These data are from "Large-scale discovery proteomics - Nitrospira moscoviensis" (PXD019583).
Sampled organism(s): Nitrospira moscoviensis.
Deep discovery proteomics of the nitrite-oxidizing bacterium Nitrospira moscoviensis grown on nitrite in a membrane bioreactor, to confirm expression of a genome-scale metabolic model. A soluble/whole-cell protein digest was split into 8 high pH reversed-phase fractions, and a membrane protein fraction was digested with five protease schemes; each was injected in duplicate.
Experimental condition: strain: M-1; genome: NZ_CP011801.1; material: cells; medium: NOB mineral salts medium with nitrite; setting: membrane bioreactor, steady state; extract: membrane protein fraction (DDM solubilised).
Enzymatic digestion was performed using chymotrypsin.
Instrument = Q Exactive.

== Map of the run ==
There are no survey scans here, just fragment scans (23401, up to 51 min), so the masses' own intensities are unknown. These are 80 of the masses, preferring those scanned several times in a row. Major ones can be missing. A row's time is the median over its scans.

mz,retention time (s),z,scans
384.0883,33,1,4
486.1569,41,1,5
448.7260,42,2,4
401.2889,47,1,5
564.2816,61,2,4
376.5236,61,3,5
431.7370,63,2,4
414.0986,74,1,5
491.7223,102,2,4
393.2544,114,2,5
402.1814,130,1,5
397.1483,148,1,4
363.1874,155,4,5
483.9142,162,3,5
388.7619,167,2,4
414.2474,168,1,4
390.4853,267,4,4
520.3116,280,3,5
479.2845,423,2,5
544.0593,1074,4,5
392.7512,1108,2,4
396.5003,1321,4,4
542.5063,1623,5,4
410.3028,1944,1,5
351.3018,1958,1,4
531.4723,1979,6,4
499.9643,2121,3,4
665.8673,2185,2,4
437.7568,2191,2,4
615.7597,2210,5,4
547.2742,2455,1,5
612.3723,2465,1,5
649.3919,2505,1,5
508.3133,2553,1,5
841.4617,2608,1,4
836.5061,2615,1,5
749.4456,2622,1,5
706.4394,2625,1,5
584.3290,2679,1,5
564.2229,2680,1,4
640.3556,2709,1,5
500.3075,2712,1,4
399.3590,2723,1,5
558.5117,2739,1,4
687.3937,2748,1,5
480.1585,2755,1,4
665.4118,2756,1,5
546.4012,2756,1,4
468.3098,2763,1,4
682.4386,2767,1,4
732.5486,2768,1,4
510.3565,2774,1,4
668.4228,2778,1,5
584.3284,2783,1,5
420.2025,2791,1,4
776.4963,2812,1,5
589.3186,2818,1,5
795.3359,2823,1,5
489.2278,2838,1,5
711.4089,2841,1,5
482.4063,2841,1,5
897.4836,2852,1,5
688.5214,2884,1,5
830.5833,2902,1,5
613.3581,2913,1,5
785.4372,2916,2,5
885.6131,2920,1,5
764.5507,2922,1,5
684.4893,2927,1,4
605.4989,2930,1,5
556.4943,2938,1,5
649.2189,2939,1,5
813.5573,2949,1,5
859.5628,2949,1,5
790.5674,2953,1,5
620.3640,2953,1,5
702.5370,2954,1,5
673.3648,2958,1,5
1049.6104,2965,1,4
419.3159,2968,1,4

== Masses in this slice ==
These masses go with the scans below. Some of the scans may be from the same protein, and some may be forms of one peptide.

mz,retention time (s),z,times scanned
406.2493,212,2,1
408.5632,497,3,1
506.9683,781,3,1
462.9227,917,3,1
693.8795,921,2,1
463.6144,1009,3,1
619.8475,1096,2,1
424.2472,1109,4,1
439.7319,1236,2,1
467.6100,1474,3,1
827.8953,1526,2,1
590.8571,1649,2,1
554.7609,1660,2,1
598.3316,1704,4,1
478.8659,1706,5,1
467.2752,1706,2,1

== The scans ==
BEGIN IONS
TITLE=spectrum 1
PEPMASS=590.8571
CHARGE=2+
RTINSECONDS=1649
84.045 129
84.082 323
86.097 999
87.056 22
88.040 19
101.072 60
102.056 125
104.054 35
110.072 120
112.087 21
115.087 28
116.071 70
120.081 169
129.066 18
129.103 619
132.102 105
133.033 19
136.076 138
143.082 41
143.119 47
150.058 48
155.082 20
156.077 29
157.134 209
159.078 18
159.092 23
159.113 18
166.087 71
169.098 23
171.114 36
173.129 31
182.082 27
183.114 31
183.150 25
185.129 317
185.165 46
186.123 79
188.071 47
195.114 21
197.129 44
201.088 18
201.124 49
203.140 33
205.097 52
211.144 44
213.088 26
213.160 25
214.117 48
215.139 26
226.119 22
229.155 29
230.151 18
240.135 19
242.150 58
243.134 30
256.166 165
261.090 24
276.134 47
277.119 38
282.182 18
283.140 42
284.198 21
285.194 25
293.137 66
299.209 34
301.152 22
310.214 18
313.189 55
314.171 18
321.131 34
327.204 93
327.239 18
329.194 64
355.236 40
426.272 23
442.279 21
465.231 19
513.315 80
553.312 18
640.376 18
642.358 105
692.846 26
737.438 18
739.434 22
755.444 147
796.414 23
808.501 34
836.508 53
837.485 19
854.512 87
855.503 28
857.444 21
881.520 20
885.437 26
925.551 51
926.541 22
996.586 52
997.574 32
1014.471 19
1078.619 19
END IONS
ID: LAAAVIEALGRP
Est. probability: 99%
From: Uncharacterized protein (NITMOv2_4623, A0A0K2GJG6)
Marked peaks: 116.071 y1+ | 329.194 y3+ | 442.279 y4+ | 513.315 y5+ | 642.358 y6+ | 755.444 y7+ | 854.512 y8+ | 925.551 y9+ | 996.586 y10+ | 185.129 b2+ | 256.166 b3+ | 327.204 b4+ | 426.272 b5+ | 739.434 b8+ | 737.438 y7-H2O+ | 836.508 y8-H2O+ | 837.485 y8-NH3+ | 157.134 a2+ | 299.209 a4+ | 214.117 int AAA | 242.150 int AAV | 284.198 int AVI | 313.189 int AAAV | 314.171 int IEA | 355.236 int AAVI | 84.045 imm(E-H2O) | 86.097 imm(L/I) | 102.056 imm(E) | 112.087 imm(R-NH3)

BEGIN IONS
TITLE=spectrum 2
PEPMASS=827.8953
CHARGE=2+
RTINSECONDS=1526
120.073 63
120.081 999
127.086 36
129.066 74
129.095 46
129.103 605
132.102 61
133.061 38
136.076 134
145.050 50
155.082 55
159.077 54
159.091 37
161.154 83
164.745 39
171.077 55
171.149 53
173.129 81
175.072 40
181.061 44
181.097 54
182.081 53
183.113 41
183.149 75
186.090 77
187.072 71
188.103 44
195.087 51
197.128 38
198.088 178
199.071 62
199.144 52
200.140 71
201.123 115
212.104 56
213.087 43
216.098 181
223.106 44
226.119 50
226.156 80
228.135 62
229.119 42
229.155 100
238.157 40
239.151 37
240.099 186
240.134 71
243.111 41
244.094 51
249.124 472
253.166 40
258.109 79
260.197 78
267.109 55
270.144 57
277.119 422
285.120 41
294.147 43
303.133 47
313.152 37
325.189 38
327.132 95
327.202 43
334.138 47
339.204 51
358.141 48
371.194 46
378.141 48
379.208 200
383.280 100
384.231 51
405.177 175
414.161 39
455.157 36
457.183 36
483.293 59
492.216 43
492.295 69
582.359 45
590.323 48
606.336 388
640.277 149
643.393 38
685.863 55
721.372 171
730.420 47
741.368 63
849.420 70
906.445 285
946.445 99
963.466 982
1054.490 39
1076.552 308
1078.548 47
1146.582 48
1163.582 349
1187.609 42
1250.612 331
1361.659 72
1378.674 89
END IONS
ID: FEQSSLGGQDNLRGF
Est. probability: 99%
From: Putative Surface antigen D15 (NITMOv2_0725, A0A0K2G862)
Marked peaks: 223.106 y2+ | 379.208 y3+ | 492.295 y4+ | 606.336 y5+ | 721.372 y6+ | 849.420 y7+ | 906.445 y8+ | 963.466 y9+ | 1076.552 y10+ | 1163.582 y11+ | 1250.612 y12+ | 1378.674 y13+ | 277.119 b2+ | 405.177 b3+ | 492.216 b4+ | 946.445 y9-NH3+ | 1361.659 y13-NH3+ | 249.124 a2+ | 173.129 int SL-CO | 175.072 int SS | 183.113 int SL-H2O | 188.103 int QS-CO | 198.088 int QS-H2O | 200.140 int NL-CO | 201.123 int SL | 216.098 int QS | 228.135 int NL | 240.099 int EQ-H2O | 243.111 int GGQ | 244.094 int QD | 258.109 int EQ | 285.120 int QSS-H2O | 303.133 int QSS | 120.081 imm(F)

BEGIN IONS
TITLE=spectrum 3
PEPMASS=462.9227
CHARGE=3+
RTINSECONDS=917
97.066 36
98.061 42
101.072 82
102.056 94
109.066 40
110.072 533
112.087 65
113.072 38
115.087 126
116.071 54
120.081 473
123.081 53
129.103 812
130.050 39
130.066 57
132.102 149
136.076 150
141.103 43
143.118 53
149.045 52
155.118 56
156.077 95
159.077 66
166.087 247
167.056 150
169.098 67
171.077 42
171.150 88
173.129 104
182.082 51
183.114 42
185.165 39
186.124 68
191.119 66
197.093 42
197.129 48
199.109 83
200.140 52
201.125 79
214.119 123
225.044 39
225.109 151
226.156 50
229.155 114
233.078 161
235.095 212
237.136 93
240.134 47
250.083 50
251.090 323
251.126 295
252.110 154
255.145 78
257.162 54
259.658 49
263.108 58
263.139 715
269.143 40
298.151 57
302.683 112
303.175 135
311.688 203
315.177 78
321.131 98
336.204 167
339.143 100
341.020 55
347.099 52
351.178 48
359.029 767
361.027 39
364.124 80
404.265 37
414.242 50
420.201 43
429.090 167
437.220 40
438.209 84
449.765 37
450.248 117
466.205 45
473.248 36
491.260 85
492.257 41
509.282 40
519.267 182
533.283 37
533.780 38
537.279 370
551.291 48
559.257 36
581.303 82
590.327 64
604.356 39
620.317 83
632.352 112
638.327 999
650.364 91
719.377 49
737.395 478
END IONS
ID: VVHNSIVGTRGTF
Est. probability: 99%
From: Putative Surface antigen D15 (NITMOv2_0725, A0A0K2G862)
Marked peaks: 166.087 y1+ | 581.303 y5+ | 638.327 y6+ | 737.395 y7+ | 336.204 b3+ | 450.248 b4+ | 537.279 b5+ | 269.143 b5++ | 650.364 b6+ | 620.317 y6-H2O+ | 519.267 b5-H2O+ | 632.352 b6-H2O+ | 171.150 a2+ | 509.282 a5+ | 315.177 int GTR | 321.131 int HNS-H2O | 339.143 int HNS | 351.178 int VHN | 438.209 int VHNS | 110.072 imm(H) | 112.087 imm(R-NH3) | 120.081 imm(F)

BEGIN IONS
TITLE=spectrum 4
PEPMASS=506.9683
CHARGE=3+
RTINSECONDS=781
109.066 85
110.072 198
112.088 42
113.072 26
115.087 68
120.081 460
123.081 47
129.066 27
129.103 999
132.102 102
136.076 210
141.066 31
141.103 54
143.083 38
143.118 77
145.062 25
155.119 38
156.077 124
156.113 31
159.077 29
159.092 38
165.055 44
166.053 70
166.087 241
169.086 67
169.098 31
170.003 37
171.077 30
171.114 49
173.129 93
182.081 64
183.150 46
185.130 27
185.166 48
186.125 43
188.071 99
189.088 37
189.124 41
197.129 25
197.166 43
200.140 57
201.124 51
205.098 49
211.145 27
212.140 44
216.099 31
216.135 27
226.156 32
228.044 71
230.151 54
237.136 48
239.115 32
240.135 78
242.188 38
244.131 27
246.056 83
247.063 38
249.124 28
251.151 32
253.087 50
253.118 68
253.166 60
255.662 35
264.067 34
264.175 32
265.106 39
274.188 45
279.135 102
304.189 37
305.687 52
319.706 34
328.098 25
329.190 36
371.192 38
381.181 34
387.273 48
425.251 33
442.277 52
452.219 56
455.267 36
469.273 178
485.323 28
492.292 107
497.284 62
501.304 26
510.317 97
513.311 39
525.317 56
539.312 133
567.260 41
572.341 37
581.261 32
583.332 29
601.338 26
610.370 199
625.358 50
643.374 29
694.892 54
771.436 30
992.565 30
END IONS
ID: IRTRPPSTPAPRGL
Est. probability: 99%
From: Transcriptional regulatory protein DevR (DosR) (devR, A0A0K2G7Q0)
Marked peaks: 132.102 y1+ | 189.124 y2+ | 442.277 y4+ | 513.311 y5+ | 610.370 y6+ | 305.687 y6++ | 992.565 y10+ | 625.358 y12++ | 469.273 y13+++ | 186.125 b3++ | 264.175 b4++ | 455.267 b8++ | 539.312 b10++ | 171.114 y2-H2O+ | 425.251 y4-NH3+ | 694.892 y13-NH3++ | 253.166 b2-NH3+ | 510.317 b4-NH3+ | 255.662 b4-NH3++ | 304.189 b5-NH3++ | 112.088 imm(R-NH3)

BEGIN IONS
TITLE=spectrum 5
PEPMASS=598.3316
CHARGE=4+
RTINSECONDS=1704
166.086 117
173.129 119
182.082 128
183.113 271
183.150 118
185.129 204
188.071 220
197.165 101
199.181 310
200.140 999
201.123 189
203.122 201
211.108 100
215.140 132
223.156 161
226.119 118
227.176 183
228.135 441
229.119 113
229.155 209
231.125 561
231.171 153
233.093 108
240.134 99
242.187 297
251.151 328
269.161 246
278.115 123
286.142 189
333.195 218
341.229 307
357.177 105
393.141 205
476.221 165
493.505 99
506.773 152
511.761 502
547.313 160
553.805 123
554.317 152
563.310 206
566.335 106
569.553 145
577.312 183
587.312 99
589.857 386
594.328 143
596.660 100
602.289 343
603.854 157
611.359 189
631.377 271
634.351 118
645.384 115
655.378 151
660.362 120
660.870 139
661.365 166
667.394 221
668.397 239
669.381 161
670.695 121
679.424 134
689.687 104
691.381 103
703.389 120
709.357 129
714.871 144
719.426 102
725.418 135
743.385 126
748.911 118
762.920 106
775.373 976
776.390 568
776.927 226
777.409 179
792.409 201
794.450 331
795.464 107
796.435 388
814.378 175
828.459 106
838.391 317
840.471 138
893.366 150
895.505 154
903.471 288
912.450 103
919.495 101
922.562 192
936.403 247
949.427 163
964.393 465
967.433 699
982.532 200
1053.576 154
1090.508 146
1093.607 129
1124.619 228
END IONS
ID: GADRFIDKHLIAASVEERIHL
Est. probability: 99%
From: Putative Surface antigen D15 (NITMOv2_0725, A0A0K2G862)
Marked peaks: 269.161 y2+ | 667.394 y5+ | 796.435 y6+ | 895.505 y7+ | 982.532 y8+ | 1053.576 y9+ | 1124.619 y10+ | 775.373 b7+ | 903.471 b8+ | 577.312 b10++ | 669.381 b12++ | 251.151 y2-H2O+ | 553.805 y10-H2O++ | 511.761 b9-H2O++ | 660.362 b12-H2O++ | 660.870 b12-NH3++

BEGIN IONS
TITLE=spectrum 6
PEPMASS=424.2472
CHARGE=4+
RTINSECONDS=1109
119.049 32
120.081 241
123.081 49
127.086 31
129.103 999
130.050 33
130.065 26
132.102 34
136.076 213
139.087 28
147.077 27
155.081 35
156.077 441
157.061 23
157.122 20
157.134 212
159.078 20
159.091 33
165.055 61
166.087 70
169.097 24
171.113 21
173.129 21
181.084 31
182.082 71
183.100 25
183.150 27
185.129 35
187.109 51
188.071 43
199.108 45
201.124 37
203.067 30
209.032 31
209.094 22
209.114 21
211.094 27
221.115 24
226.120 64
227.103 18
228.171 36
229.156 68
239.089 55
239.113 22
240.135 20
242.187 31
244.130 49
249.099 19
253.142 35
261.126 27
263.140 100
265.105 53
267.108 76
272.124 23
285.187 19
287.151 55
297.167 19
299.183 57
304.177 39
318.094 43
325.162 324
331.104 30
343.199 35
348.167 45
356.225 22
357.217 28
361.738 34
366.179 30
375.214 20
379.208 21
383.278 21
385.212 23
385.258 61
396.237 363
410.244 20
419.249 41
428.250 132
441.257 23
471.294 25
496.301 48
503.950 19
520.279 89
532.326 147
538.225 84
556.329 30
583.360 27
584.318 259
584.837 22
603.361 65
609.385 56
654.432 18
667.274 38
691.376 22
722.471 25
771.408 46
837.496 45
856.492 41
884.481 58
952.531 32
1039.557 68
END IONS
ID: ALKDVKSDDLIRAIH
Est. probability: 99%
From: Transcriptional regulatory protein DevR (DosR) (devR, A0A0K2G7Q0)
Marked peaks: 156.077 y1+ | 496.301 y4+ | 609.385 y5+ | 722.471 y6+ | 361.738 y6++ | 837.496 y7+ | 419.249 y7++ | 952.531 y8+ | 1039.557 y9+ | 520.279 y9++ | 691.376 y12++ | 503.950 y13+++ | 185.129 b2+ | 428.250 b4+ | 410.244 b4-H2O+ | 157.134 a2+ | 318.094 int SDD | 343.199 int KDV | 357.217 int LKD | 383.278 int LIR | 471.294 int KDVK

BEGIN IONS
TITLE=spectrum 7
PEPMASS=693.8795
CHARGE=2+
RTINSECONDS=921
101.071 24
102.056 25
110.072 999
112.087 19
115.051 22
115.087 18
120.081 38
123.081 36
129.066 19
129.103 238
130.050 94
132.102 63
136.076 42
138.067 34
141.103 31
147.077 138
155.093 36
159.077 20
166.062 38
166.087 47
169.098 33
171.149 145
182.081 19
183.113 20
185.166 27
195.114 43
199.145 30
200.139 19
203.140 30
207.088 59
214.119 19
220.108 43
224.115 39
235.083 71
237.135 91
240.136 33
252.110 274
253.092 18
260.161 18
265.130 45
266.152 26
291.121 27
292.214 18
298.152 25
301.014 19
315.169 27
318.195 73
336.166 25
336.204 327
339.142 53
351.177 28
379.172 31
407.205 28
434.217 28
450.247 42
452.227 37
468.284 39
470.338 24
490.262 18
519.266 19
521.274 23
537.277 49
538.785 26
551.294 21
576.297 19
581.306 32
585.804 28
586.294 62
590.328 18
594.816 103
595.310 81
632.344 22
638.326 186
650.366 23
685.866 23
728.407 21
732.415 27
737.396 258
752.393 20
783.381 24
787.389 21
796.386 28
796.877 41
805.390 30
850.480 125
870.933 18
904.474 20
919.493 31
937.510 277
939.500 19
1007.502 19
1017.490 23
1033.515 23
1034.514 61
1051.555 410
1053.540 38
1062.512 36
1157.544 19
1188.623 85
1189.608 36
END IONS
Same neutral mass as scan 3, at another charge and at about the same time. The peaks in common include that scan's b3+, b4+, b5+, b6+, y1+, y5+, y6+ and y7+.
ID: VVHNSIVGTRGTF
Est. probability: 99%
From: Putative Surface antigen D15 (NITMOv2_0725, A0A0K2G862)
Marked peaks: 166.087 y1+ | 581.306 y5+ | 638.326 y6+ | 737.396 y7+ | 850.480 y8+ | 937.510 y9+ | 1051.555 y10+ | 1188.623 y11+ | 594.816 y11++ | 199.145 b2+ | 336.204 b3+ | 450.247 b4+ | 537.277 b5+ | 650.366 b6+ | 919.493 y9-H2O+ | 585.804 y11-H2O++ | 586.294 y11-NH3++ | 318.195 b3-H2O+ | 519.266 b5-H2O+ | 171.149 a2+ | 159.077 int GT | 224.115 int HN-CO | 237.135 int VH | 252.110 int HN | 315.169 int NSI | 339.142 int HNS | 351.177 int VHN | 452.227 int HNSI | 110.072 imm(H) | 112.087 imm(R-NH3) | 120.081 imm(F)

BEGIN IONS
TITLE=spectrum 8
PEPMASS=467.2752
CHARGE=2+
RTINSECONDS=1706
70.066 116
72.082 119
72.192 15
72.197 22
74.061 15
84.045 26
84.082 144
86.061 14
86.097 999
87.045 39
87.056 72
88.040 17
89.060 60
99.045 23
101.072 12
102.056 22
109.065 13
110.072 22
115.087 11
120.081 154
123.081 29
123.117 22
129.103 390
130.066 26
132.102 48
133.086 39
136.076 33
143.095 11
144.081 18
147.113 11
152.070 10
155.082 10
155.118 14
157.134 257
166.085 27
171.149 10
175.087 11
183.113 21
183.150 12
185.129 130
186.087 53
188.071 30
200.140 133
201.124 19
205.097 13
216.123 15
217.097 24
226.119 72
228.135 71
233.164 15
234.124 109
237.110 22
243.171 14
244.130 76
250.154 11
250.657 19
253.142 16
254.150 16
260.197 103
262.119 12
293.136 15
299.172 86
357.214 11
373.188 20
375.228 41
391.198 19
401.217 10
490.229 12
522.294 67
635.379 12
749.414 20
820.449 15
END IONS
ID: LANIFDKL
Est. probability: 99%
From: Transcriptional regulatory protein DevR (DosR) (devR, A0A0K2G7Q0)
Marked peaks: 132.102 y1+ | 260.197 y2+ | 375.228 y3+ | 522.294 y4+ | 635.379 y5+ | 749.414 y6+ | 185.129 b2+ | 299.172 b3+ | 243.171 y2-NH3+ | 357.214 y3-H2O+ | 157.134 a2+ | 186.087 int AN | 200.140 int NI-CO | 228.135 int NI | 244.130 int DK | 391.198 int FDK | 490.229 int NIFD | 84.082 imm(K-NH3) | 86.097 imm(L/I) | 87.056 imm(N) | 88.040 imm(D) | 120.081 imm(F)

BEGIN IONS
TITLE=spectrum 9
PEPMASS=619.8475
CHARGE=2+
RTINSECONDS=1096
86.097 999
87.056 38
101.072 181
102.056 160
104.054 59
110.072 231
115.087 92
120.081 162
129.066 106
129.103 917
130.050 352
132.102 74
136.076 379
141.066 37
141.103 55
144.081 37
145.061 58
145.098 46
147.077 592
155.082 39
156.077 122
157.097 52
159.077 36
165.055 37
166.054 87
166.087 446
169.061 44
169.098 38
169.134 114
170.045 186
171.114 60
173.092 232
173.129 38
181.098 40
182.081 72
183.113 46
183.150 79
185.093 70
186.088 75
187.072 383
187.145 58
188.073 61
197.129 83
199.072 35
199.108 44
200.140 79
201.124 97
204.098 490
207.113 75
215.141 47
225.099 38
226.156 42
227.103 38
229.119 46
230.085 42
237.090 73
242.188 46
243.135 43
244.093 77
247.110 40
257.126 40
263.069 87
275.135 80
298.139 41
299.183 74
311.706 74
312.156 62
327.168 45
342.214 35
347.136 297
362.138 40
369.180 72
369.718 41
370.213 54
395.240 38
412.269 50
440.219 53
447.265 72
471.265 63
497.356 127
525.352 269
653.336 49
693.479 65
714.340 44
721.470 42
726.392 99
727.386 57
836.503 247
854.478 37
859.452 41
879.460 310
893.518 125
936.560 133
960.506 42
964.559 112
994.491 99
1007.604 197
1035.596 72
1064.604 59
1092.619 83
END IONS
ID: AARLLPVDGAAGQ
Est. probability: 99%
From: Carotenoid biosynthesis protein (NITMOv2_0574, A0A0K2G7V4)
Marked peaks: 147.077 y1+ | 204.098 y2+ | 275.135 y3+ | 714.340 y8+ | 299.183 b3+ | 412.269 b4+ | 525.352 b5+ | 311.706 b6++ | 721.470 b7+ | 836.503 b8+ | 893.518 b9+ | 447.265 b9++ | 964.559 b10+ | 1035.596 b11+ | 1092.619 b12+ | 129.066 y1-H2O+ | 130.050 y1-NH3+ | 186.088 y2-H2O+ | 187.072 y2-NH3+ | 257.126 y3-H2O+ | 395.240 b4-NH3+ | 115.087 a2+ | 497.356 a5+ | 693.479 a7+ | 936.560 a10+ | 1007.604 a11+ | 244.093 int DGA | 312.156 int PVD | 369.180 int PVDG | 86.097 imm(L/I) | 101.072 imm(Q) | 188.073 y2-NH3+ isotope

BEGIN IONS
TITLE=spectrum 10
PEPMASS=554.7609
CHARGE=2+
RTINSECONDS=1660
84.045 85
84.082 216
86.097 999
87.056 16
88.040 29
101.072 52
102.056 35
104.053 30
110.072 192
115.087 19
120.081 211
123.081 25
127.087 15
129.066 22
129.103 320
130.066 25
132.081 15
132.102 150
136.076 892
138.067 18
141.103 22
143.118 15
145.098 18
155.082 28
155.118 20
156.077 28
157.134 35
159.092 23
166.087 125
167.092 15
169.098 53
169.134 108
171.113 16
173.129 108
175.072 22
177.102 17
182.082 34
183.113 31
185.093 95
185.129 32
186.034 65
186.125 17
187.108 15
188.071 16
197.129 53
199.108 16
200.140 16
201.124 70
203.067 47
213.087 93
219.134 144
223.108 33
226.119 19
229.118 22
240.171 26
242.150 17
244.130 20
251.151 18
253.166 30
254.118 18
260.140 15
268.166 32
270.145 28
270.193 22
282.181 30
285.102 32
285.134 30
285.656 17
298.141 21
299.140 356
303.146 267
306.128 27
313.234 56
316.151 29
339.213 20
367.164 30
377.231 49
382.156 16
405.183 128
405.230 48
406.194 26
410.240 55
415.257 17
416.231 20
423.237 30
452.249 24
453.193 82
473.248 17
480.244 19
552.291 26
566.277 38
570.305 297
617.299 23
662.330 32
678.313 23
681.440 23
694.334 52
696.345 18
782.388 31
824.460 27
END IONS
ID: YYPDPGIHF
Est. probability: 90%
From: Carotenoid biosynthesis protein (NITMOv2_0574, A0A0K2G7V4)
Marked peaks: 166.087 y1+ | 303.146 y2+ | 416.231 y3+ | 473.248 y4+ | 570.305 y5+ | 285.656 y5++ | 782.388 y7+ | 285.134 y2-H2O+ | 299.140 a2+ | 127.087 int PG-CO | 143.118 int GI-CO | 155.082 int PG | 171.113 int GI | 185.093 int PD-CO | 213.087 int PD | 251.151 int IH | 268.166 int PGI | 367.164 int PDPG | 480.244 int PDPGI | 86.097 imm(L/I) | 88.040 imm(D) | 110.072 imm(H) | 120.081 imm(F) | 136.076 imm(Y) | 167.092 y1+ isotope

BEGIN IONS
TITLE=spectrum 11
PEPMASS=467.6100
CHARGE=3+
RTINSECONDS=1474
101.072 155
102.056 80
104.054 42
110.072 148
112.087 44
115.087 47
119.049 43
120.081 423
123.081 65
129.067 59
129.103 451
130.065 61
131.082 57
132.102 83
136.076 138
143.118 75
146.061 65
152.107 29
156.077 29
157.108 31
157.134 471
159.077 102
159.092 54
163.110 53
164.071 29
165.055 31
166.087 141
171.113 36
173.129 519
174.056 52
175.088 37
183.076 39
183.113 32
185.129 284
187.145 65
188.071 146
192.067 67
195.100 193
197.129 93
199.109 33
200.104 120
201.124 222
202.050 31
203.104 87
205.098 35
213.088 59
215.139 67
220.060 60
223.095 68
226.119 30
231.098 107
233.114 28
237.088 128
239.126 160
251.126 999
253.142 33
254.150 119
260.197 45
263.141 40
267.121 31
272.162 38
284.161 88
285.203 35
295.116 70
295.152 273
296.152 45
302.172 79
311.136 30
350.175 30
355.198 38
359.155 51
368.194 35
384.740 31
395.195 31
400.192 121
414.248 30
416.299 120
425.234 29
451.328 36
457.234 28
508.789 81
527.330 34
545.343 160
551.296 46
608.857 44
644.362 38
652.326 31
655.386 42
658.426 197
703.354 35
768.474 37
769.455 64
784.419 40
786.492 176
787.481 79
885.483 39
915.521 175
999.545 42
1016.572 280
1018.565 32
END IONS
ID: IASLTEQIERKL
Est. probability: 99%
From: Putative Surface antigen D15 (NITMOv2_0725, A0A0K2G862)
Marked peaks: 132.102 y1+ | 260.197 y2+ | 416.299 y3+ | 545.343 y4+ | 658.426 y5+ | 786.492 y6+ | 915.521 y7+ | 1016.572 y8+ | 508.789 y8++ | 608.857 y10++ | 644.362 y11++ | 185.129 b2+ | 272.162 b3+ | 527.330 y4-H2O+ | 768.474 y6-H2O+ | 769.455 y6-NH3+ | 384.740 y6-H2O++ | 999.545 y8-NH3+ | 254.150 b3-H2O+ | 157.134 a2+ | 284.161 int SLT-H2O | 302.172 int SLT | 359.155 int TEQ | 414.248 int ERK | 101.072 imm(Q) | 102.056 imm(E) | 112.087 imm(R-NH3)

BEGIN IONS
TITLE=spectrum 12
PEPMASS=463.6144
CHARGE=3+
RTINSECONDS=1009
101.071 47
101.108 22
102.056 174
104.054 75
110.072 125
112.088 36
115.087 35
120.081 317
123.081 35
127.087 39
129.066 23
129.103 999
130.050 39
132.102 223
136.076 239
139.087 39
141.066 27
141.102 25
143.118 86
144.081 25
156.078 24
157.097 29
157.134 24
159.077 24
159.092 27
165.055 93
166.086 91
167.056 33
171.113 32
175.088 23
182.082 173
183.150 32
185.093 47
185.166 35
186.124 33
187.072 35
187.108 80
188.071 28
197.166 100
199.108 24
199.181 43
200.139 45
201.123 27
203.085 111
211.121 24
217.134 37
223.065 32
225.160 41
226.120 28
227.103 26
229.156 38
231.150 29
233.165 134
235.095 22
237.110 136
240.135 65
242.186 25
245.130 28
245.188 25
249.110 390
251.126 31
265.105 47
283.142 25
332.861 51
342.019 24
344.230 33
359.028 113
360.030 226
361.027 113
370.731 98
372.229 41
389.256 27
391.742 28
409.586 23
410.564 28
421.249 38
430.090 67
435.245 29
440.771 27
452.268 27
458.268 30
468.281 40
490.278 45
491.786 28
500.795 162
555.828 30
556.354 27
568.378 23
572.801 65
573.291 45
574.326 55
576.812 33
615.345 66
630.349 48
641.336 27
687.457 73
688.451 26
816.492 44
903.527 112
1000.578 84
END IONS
ID: KLFPSESKRAIL
Est. probability: 99%
From: Putative Surface antigen D15 (NITMOv2_0725, A0A0K2G862)
Marked peaks: 132.102 y1+ | 245.188 y2+ | 687.457 y6+ | 344.230 y6++ | 816.492 y7+ | 903.527 y8+ | 452.268 y8++ | 1000.578 y9+ | 500.795 y9++ | 574.326 y10++ | 242.186 b2+ | 389.256 b3+ | 491.786 y9-H2O++ | 225.160 b2-NH3+ | 372.229 b3-NH3+ | 186.124 b3-H2O++ | 101.108 a1+ | 102.056 imm(E) | 112.088 imm(R-NH3) | 120.081 imm(F)

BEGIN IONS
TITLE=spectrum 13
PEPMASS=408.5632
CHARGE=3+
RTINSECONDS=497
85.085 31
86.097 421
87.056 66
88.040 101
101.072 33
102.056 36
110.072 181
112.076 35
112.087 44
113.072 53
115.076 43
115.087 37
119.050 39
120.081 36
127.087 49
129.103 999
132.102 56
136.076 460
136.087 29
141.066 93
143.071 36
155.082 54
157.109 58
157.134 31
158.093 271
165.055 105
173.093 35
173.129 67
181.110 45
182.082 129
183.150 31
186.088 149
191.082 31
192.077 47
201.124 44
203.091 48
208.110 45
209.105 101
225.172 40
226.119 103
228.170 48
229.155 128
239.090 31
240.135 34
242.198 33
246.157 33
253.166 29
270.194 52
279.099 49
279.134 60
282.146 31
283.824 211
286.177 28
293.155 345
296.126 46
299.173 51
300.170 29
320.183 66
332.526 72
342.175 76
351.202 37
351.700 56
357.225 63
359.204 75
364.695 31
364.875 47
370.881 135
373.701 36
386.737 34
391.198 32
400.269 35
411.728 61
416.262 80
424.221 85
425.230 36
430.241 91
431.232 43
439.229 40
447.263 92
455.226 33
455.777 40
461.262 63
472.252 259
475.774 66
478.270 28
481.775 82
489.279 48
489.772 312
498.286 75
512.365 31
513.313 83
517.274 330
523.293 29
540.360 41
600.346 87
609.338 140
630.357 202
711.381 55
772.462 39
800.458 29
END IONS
ID: RLSDKTVKNY
Est. probability: 99%
From: Transcriptional regulatory protein DevR (DosR) (devR, A0A0K2G7Q0)
Marked peaks: 182.082 y1+ | 296.126 y2+ | 424.221 y3+ | 523.293 y4+ | 270.194 b2+ | 357.225 b3+ | 472.252 b4+ | 600.346 b5+ | 351.202 b6++ | 800.458 b7+ | 279.099 y2-NH3+ | 425.230 y7-H2O++ | 253.166 b2-NH3+ | 127.087 b2-NH3++ | 455.226 b4-NH3+ | 455.777 b8-H2O++ | 242.198 a2+ | 86.097 imm(L/I) | 87.056 imm(N) | 88.040 imm(D) | 112.087 imm(R-NH3) | 136.076 imm(Y)

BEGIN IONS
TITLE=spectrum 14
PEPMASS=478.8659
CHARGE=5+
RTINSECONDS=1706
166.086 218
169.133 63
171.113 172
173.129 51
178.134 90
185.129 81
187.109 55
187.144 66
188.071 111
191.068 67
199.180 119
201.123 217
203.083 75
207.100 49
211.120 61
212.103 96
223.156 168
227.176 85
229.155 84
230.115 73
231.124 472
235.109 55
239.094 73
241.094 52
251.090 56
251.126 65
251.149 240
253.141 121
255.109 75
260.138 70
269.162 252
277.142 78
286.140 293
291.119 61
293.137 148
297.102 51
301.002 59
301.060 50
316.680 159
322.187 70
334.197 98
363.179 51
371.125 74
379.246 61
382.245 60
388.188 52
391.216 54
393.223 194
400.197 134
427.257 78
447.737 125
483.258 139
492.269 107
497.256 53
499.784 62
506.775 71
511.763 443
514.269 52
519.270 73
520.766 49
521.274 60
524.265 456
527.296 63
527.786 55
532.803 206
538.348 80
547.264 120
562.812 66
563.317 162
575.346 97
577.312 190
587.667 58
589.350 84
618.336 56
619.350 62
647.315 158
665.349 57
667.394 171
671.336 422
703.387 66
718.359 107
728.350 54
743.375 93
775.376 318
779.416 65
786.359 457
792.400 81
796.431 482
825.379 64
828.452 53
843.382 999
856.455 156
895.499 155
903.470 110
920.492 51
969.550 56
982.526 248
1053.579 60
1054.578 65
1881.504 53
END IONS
Same neutral mass as scan 5, in a different charge state and at about the same time. Shared peaks include that scan's b8+, b10++, y2+, y5+, y6+, y7+, y8+ and y9+.
ID: GADRFIDKHLIAASVEERIHL
Est. probability: 99%
From: Putative Surface antigen D15 (NITMOv2_0725, A0A0K2G862)
Marked peaks: 269.162 y2+ | 382.245 y3+ | 538.348 y4+ | 667.394 y5+ | 334.197 y5++ | 796.431 y6+ | 895.499 y7+ | 982.526 y8+ | 1053.579 y9+ | 527.296 y9++ | 562.812 y10++ | 619.350 y11++ | 400.197 b4+ | 547.264 b5+ | 775.376 b7+ | 388.188 b7++ | 903.470 b8+ | 520.766 b9++ | 577.312 b10++ | 251.149 y2-H2O+ | 779.416 y6-NH3+ | 483.258 y8-NH3++ | 511.763 b9-H2O++ | 519.270 a5+ | 212.103 int AAS-H2O | 230.115 int AAS | 379.246 int KHL | 1054.578 y9+ isotope

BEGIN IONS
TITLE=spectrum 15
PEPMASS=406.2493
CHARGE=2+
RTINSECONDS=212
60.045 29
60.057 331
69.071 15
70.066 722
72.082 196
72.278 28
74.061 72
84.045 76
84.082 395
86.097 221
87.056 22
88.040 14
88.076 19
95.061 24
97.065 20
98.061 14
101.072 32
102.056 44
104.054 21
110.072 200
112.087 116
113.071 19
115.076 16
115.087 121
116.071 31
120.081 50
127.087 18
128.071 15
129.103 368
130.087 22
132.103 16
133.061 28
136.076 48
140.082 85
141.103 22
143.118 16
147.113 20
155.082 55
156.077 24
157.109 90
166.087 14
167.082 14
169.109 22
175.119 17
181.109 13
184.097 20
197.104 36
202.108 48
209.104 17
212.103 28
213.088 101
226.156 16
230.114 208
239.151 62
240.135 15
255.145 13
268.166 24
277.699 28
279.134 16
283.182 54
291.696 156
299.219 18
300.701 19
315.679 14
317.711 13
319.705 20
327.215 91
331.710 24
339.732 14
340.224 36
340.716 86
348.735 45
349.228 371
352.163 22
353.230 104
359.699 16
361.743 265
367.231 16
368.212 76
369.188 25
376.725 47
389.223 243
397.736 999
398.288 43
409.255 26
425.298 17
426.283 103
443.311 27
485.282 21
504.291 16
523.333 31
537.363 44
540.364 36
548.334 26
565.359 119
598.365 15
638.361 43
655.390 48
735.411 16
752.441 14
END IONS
ID: RGIVRPN
Est. probability: 99%
From: Putative Surface antigen D15 (NITMOv2_0725, A0A0K2G862)
Marked peaks: 133.061 y1+ | 230.114 y2+ | 485.282 y4+ | 598.365 y5+ | 655.390 y6+ | 327.215 b3+ | 426.283 b4+ | 291.696 b5++ | 340.224 b6++ | 212.103 y2-H2O+ | 213.088 y2-NH3+ | 369.188 y3-NH3+ | 638.361 y6-NH3+ | 197.104 b2-NH3+ | 409.255 b4-NH3+ | 565.359 b5-NH3+ | 283.182 b5-NH3++ | 331.710 b6-NH3++ | 299.219 a3+ | 398.288 a4+ | 397.736 p-NH3++ | 353.230 int VRP | 70.066 imm(P) | 72.082 imm(V) | 86.097 imm(L/I) | 87.056 imm(N) | 112.087 imm(R-NH3)

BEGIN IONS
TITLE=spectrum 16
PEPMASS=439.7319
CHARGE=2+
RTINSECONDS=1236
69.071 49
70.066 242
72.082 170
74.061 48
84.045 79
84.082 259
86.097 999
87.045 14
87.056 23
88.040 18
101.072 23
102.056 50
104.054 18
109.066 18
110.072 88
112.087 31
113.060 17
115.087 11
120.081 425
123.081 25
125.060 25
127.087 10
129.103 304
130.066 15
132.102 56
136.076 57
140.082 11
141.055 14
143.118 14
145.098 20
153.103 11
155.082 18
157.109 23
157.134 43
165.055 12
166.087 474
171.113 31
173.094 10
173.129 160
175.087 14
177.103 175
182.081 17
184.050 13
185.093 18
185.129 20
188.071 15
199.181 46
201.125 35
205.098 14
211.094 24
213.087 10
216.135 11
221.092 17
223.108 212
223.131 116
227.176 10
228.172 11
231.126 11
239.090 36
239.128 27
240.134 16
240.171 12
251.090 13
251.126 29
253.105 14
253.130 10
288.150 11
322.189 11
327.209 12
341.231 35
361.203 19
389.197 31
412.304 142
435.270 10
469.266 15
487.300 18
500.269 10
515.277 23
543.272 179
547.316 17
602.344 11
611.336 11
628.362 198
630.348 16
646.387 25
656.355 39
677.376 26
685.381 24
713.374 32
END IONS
ID: RMTPGIGF
Est. probability: 70%
From: Putative Surface antigen D15 (NITMOv2_0725, A0A0K2G862), if the peptide is right
Marked peaks: 166.087 y1+ | 223.108 y2+ | 288.150 b2+ | 389.197 b3+ | 543.272 b5+ | 656.355 b6+ | 713.374 b7+ | 205.098 y2-H2O+ | 361.203 a3+ | 515.277 a5+ | 628.362 a6+ | 685.381 a7+ | 127.087 int PG-CO | 143.118 int GI-CO | 155.082 int PG | 171.113 int GI | 70.066 imm(P) | 74.061 imm(T) | 86.097 imm(L/I) | 104.054 imm(M) | 112.087 imm(R-NH3) | 120.081 imm(F)

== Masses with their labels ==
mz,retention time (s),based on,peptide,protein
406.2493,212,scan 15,RGIVRPN,Putative Surface antigen D15 (A0A0K2G862)
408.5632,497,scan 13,RLSDKTVKNY,devR
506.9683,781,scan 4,IRTRPPSTPAPRGL,devR
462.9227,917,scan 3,VVHNSIVGTRGTF,Putative Surface antigen D15 (A0A0K2G862)
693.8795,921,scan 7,VVHNSIVGTRGTF,Putative Surface antigen D15 (A0A0K2G862)
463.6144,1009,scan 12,KLFPSESKRAIL,Putative Surface antigen D15 (A0A0K2G862)
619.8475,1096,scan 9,AARLLPVDGAAGQ,Carotenoid biosynthesis protein (A0A0K2G7V4)
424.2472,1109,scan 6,ALKDVKSDDLIRAIH,devR
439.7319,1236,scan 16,RMTPGIGF (uncertain),"Putative Surface antigen D15 (A0A0K2G862), if the peptide is right"
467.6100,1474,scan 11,IASLTEQIERKL,Putative Surface antigen D15 (A0A0K2G862)
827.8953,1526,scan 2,FEQSSLGGQDNLRGF,Putative Surface antigen D15 (A0A0K2G862)
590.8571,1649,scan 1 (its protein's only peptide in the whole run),LAAAVIEALGRP,Uncharacterized protein (A0A0K2GJG6) (rests on one peptide)
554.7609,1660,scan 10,YYPDPGIHF,Carotenoid biosynthesis protein (A0A0K2G7V4)
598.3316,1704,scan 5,GADRFIDKHLIAASVEERIHL,Putative Surface antigen D15 (A0A0K2G862)
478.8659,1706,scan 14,GADRFIDKHLIAASVEERIHL,Putative Surface antigen D15 (A0A0K2G862)
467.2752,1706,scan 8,LANIFDKL,devR

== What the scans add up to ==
- Scans 2, 3, 5, 7, 11, 12, 14 and 15: 6 peptides of Putative Surface antigen D15 (NITMOv2_0725, A0A0K2G862). These scans cover residues 71-83, 98-109, 263-274, 291-326 and 370-376 of its 400 residues. Scan 16 may belong here too.
- Scans 4, 6, 8 and 13: 4 peptides of Transcriptional regulatory protein DevR (DosR) (devR, A0A0K2G7Q0). These scans cover residues 106-120, 141-154 and 182-199 of its 224 residues.
- Scans 9 and 10: 2 peptides of Carotenoid biosynthesis protein (NITMOv2_0574, A0A0K2G7V4). These scans cover residues 164-172 and 257-269 of its 269 residues.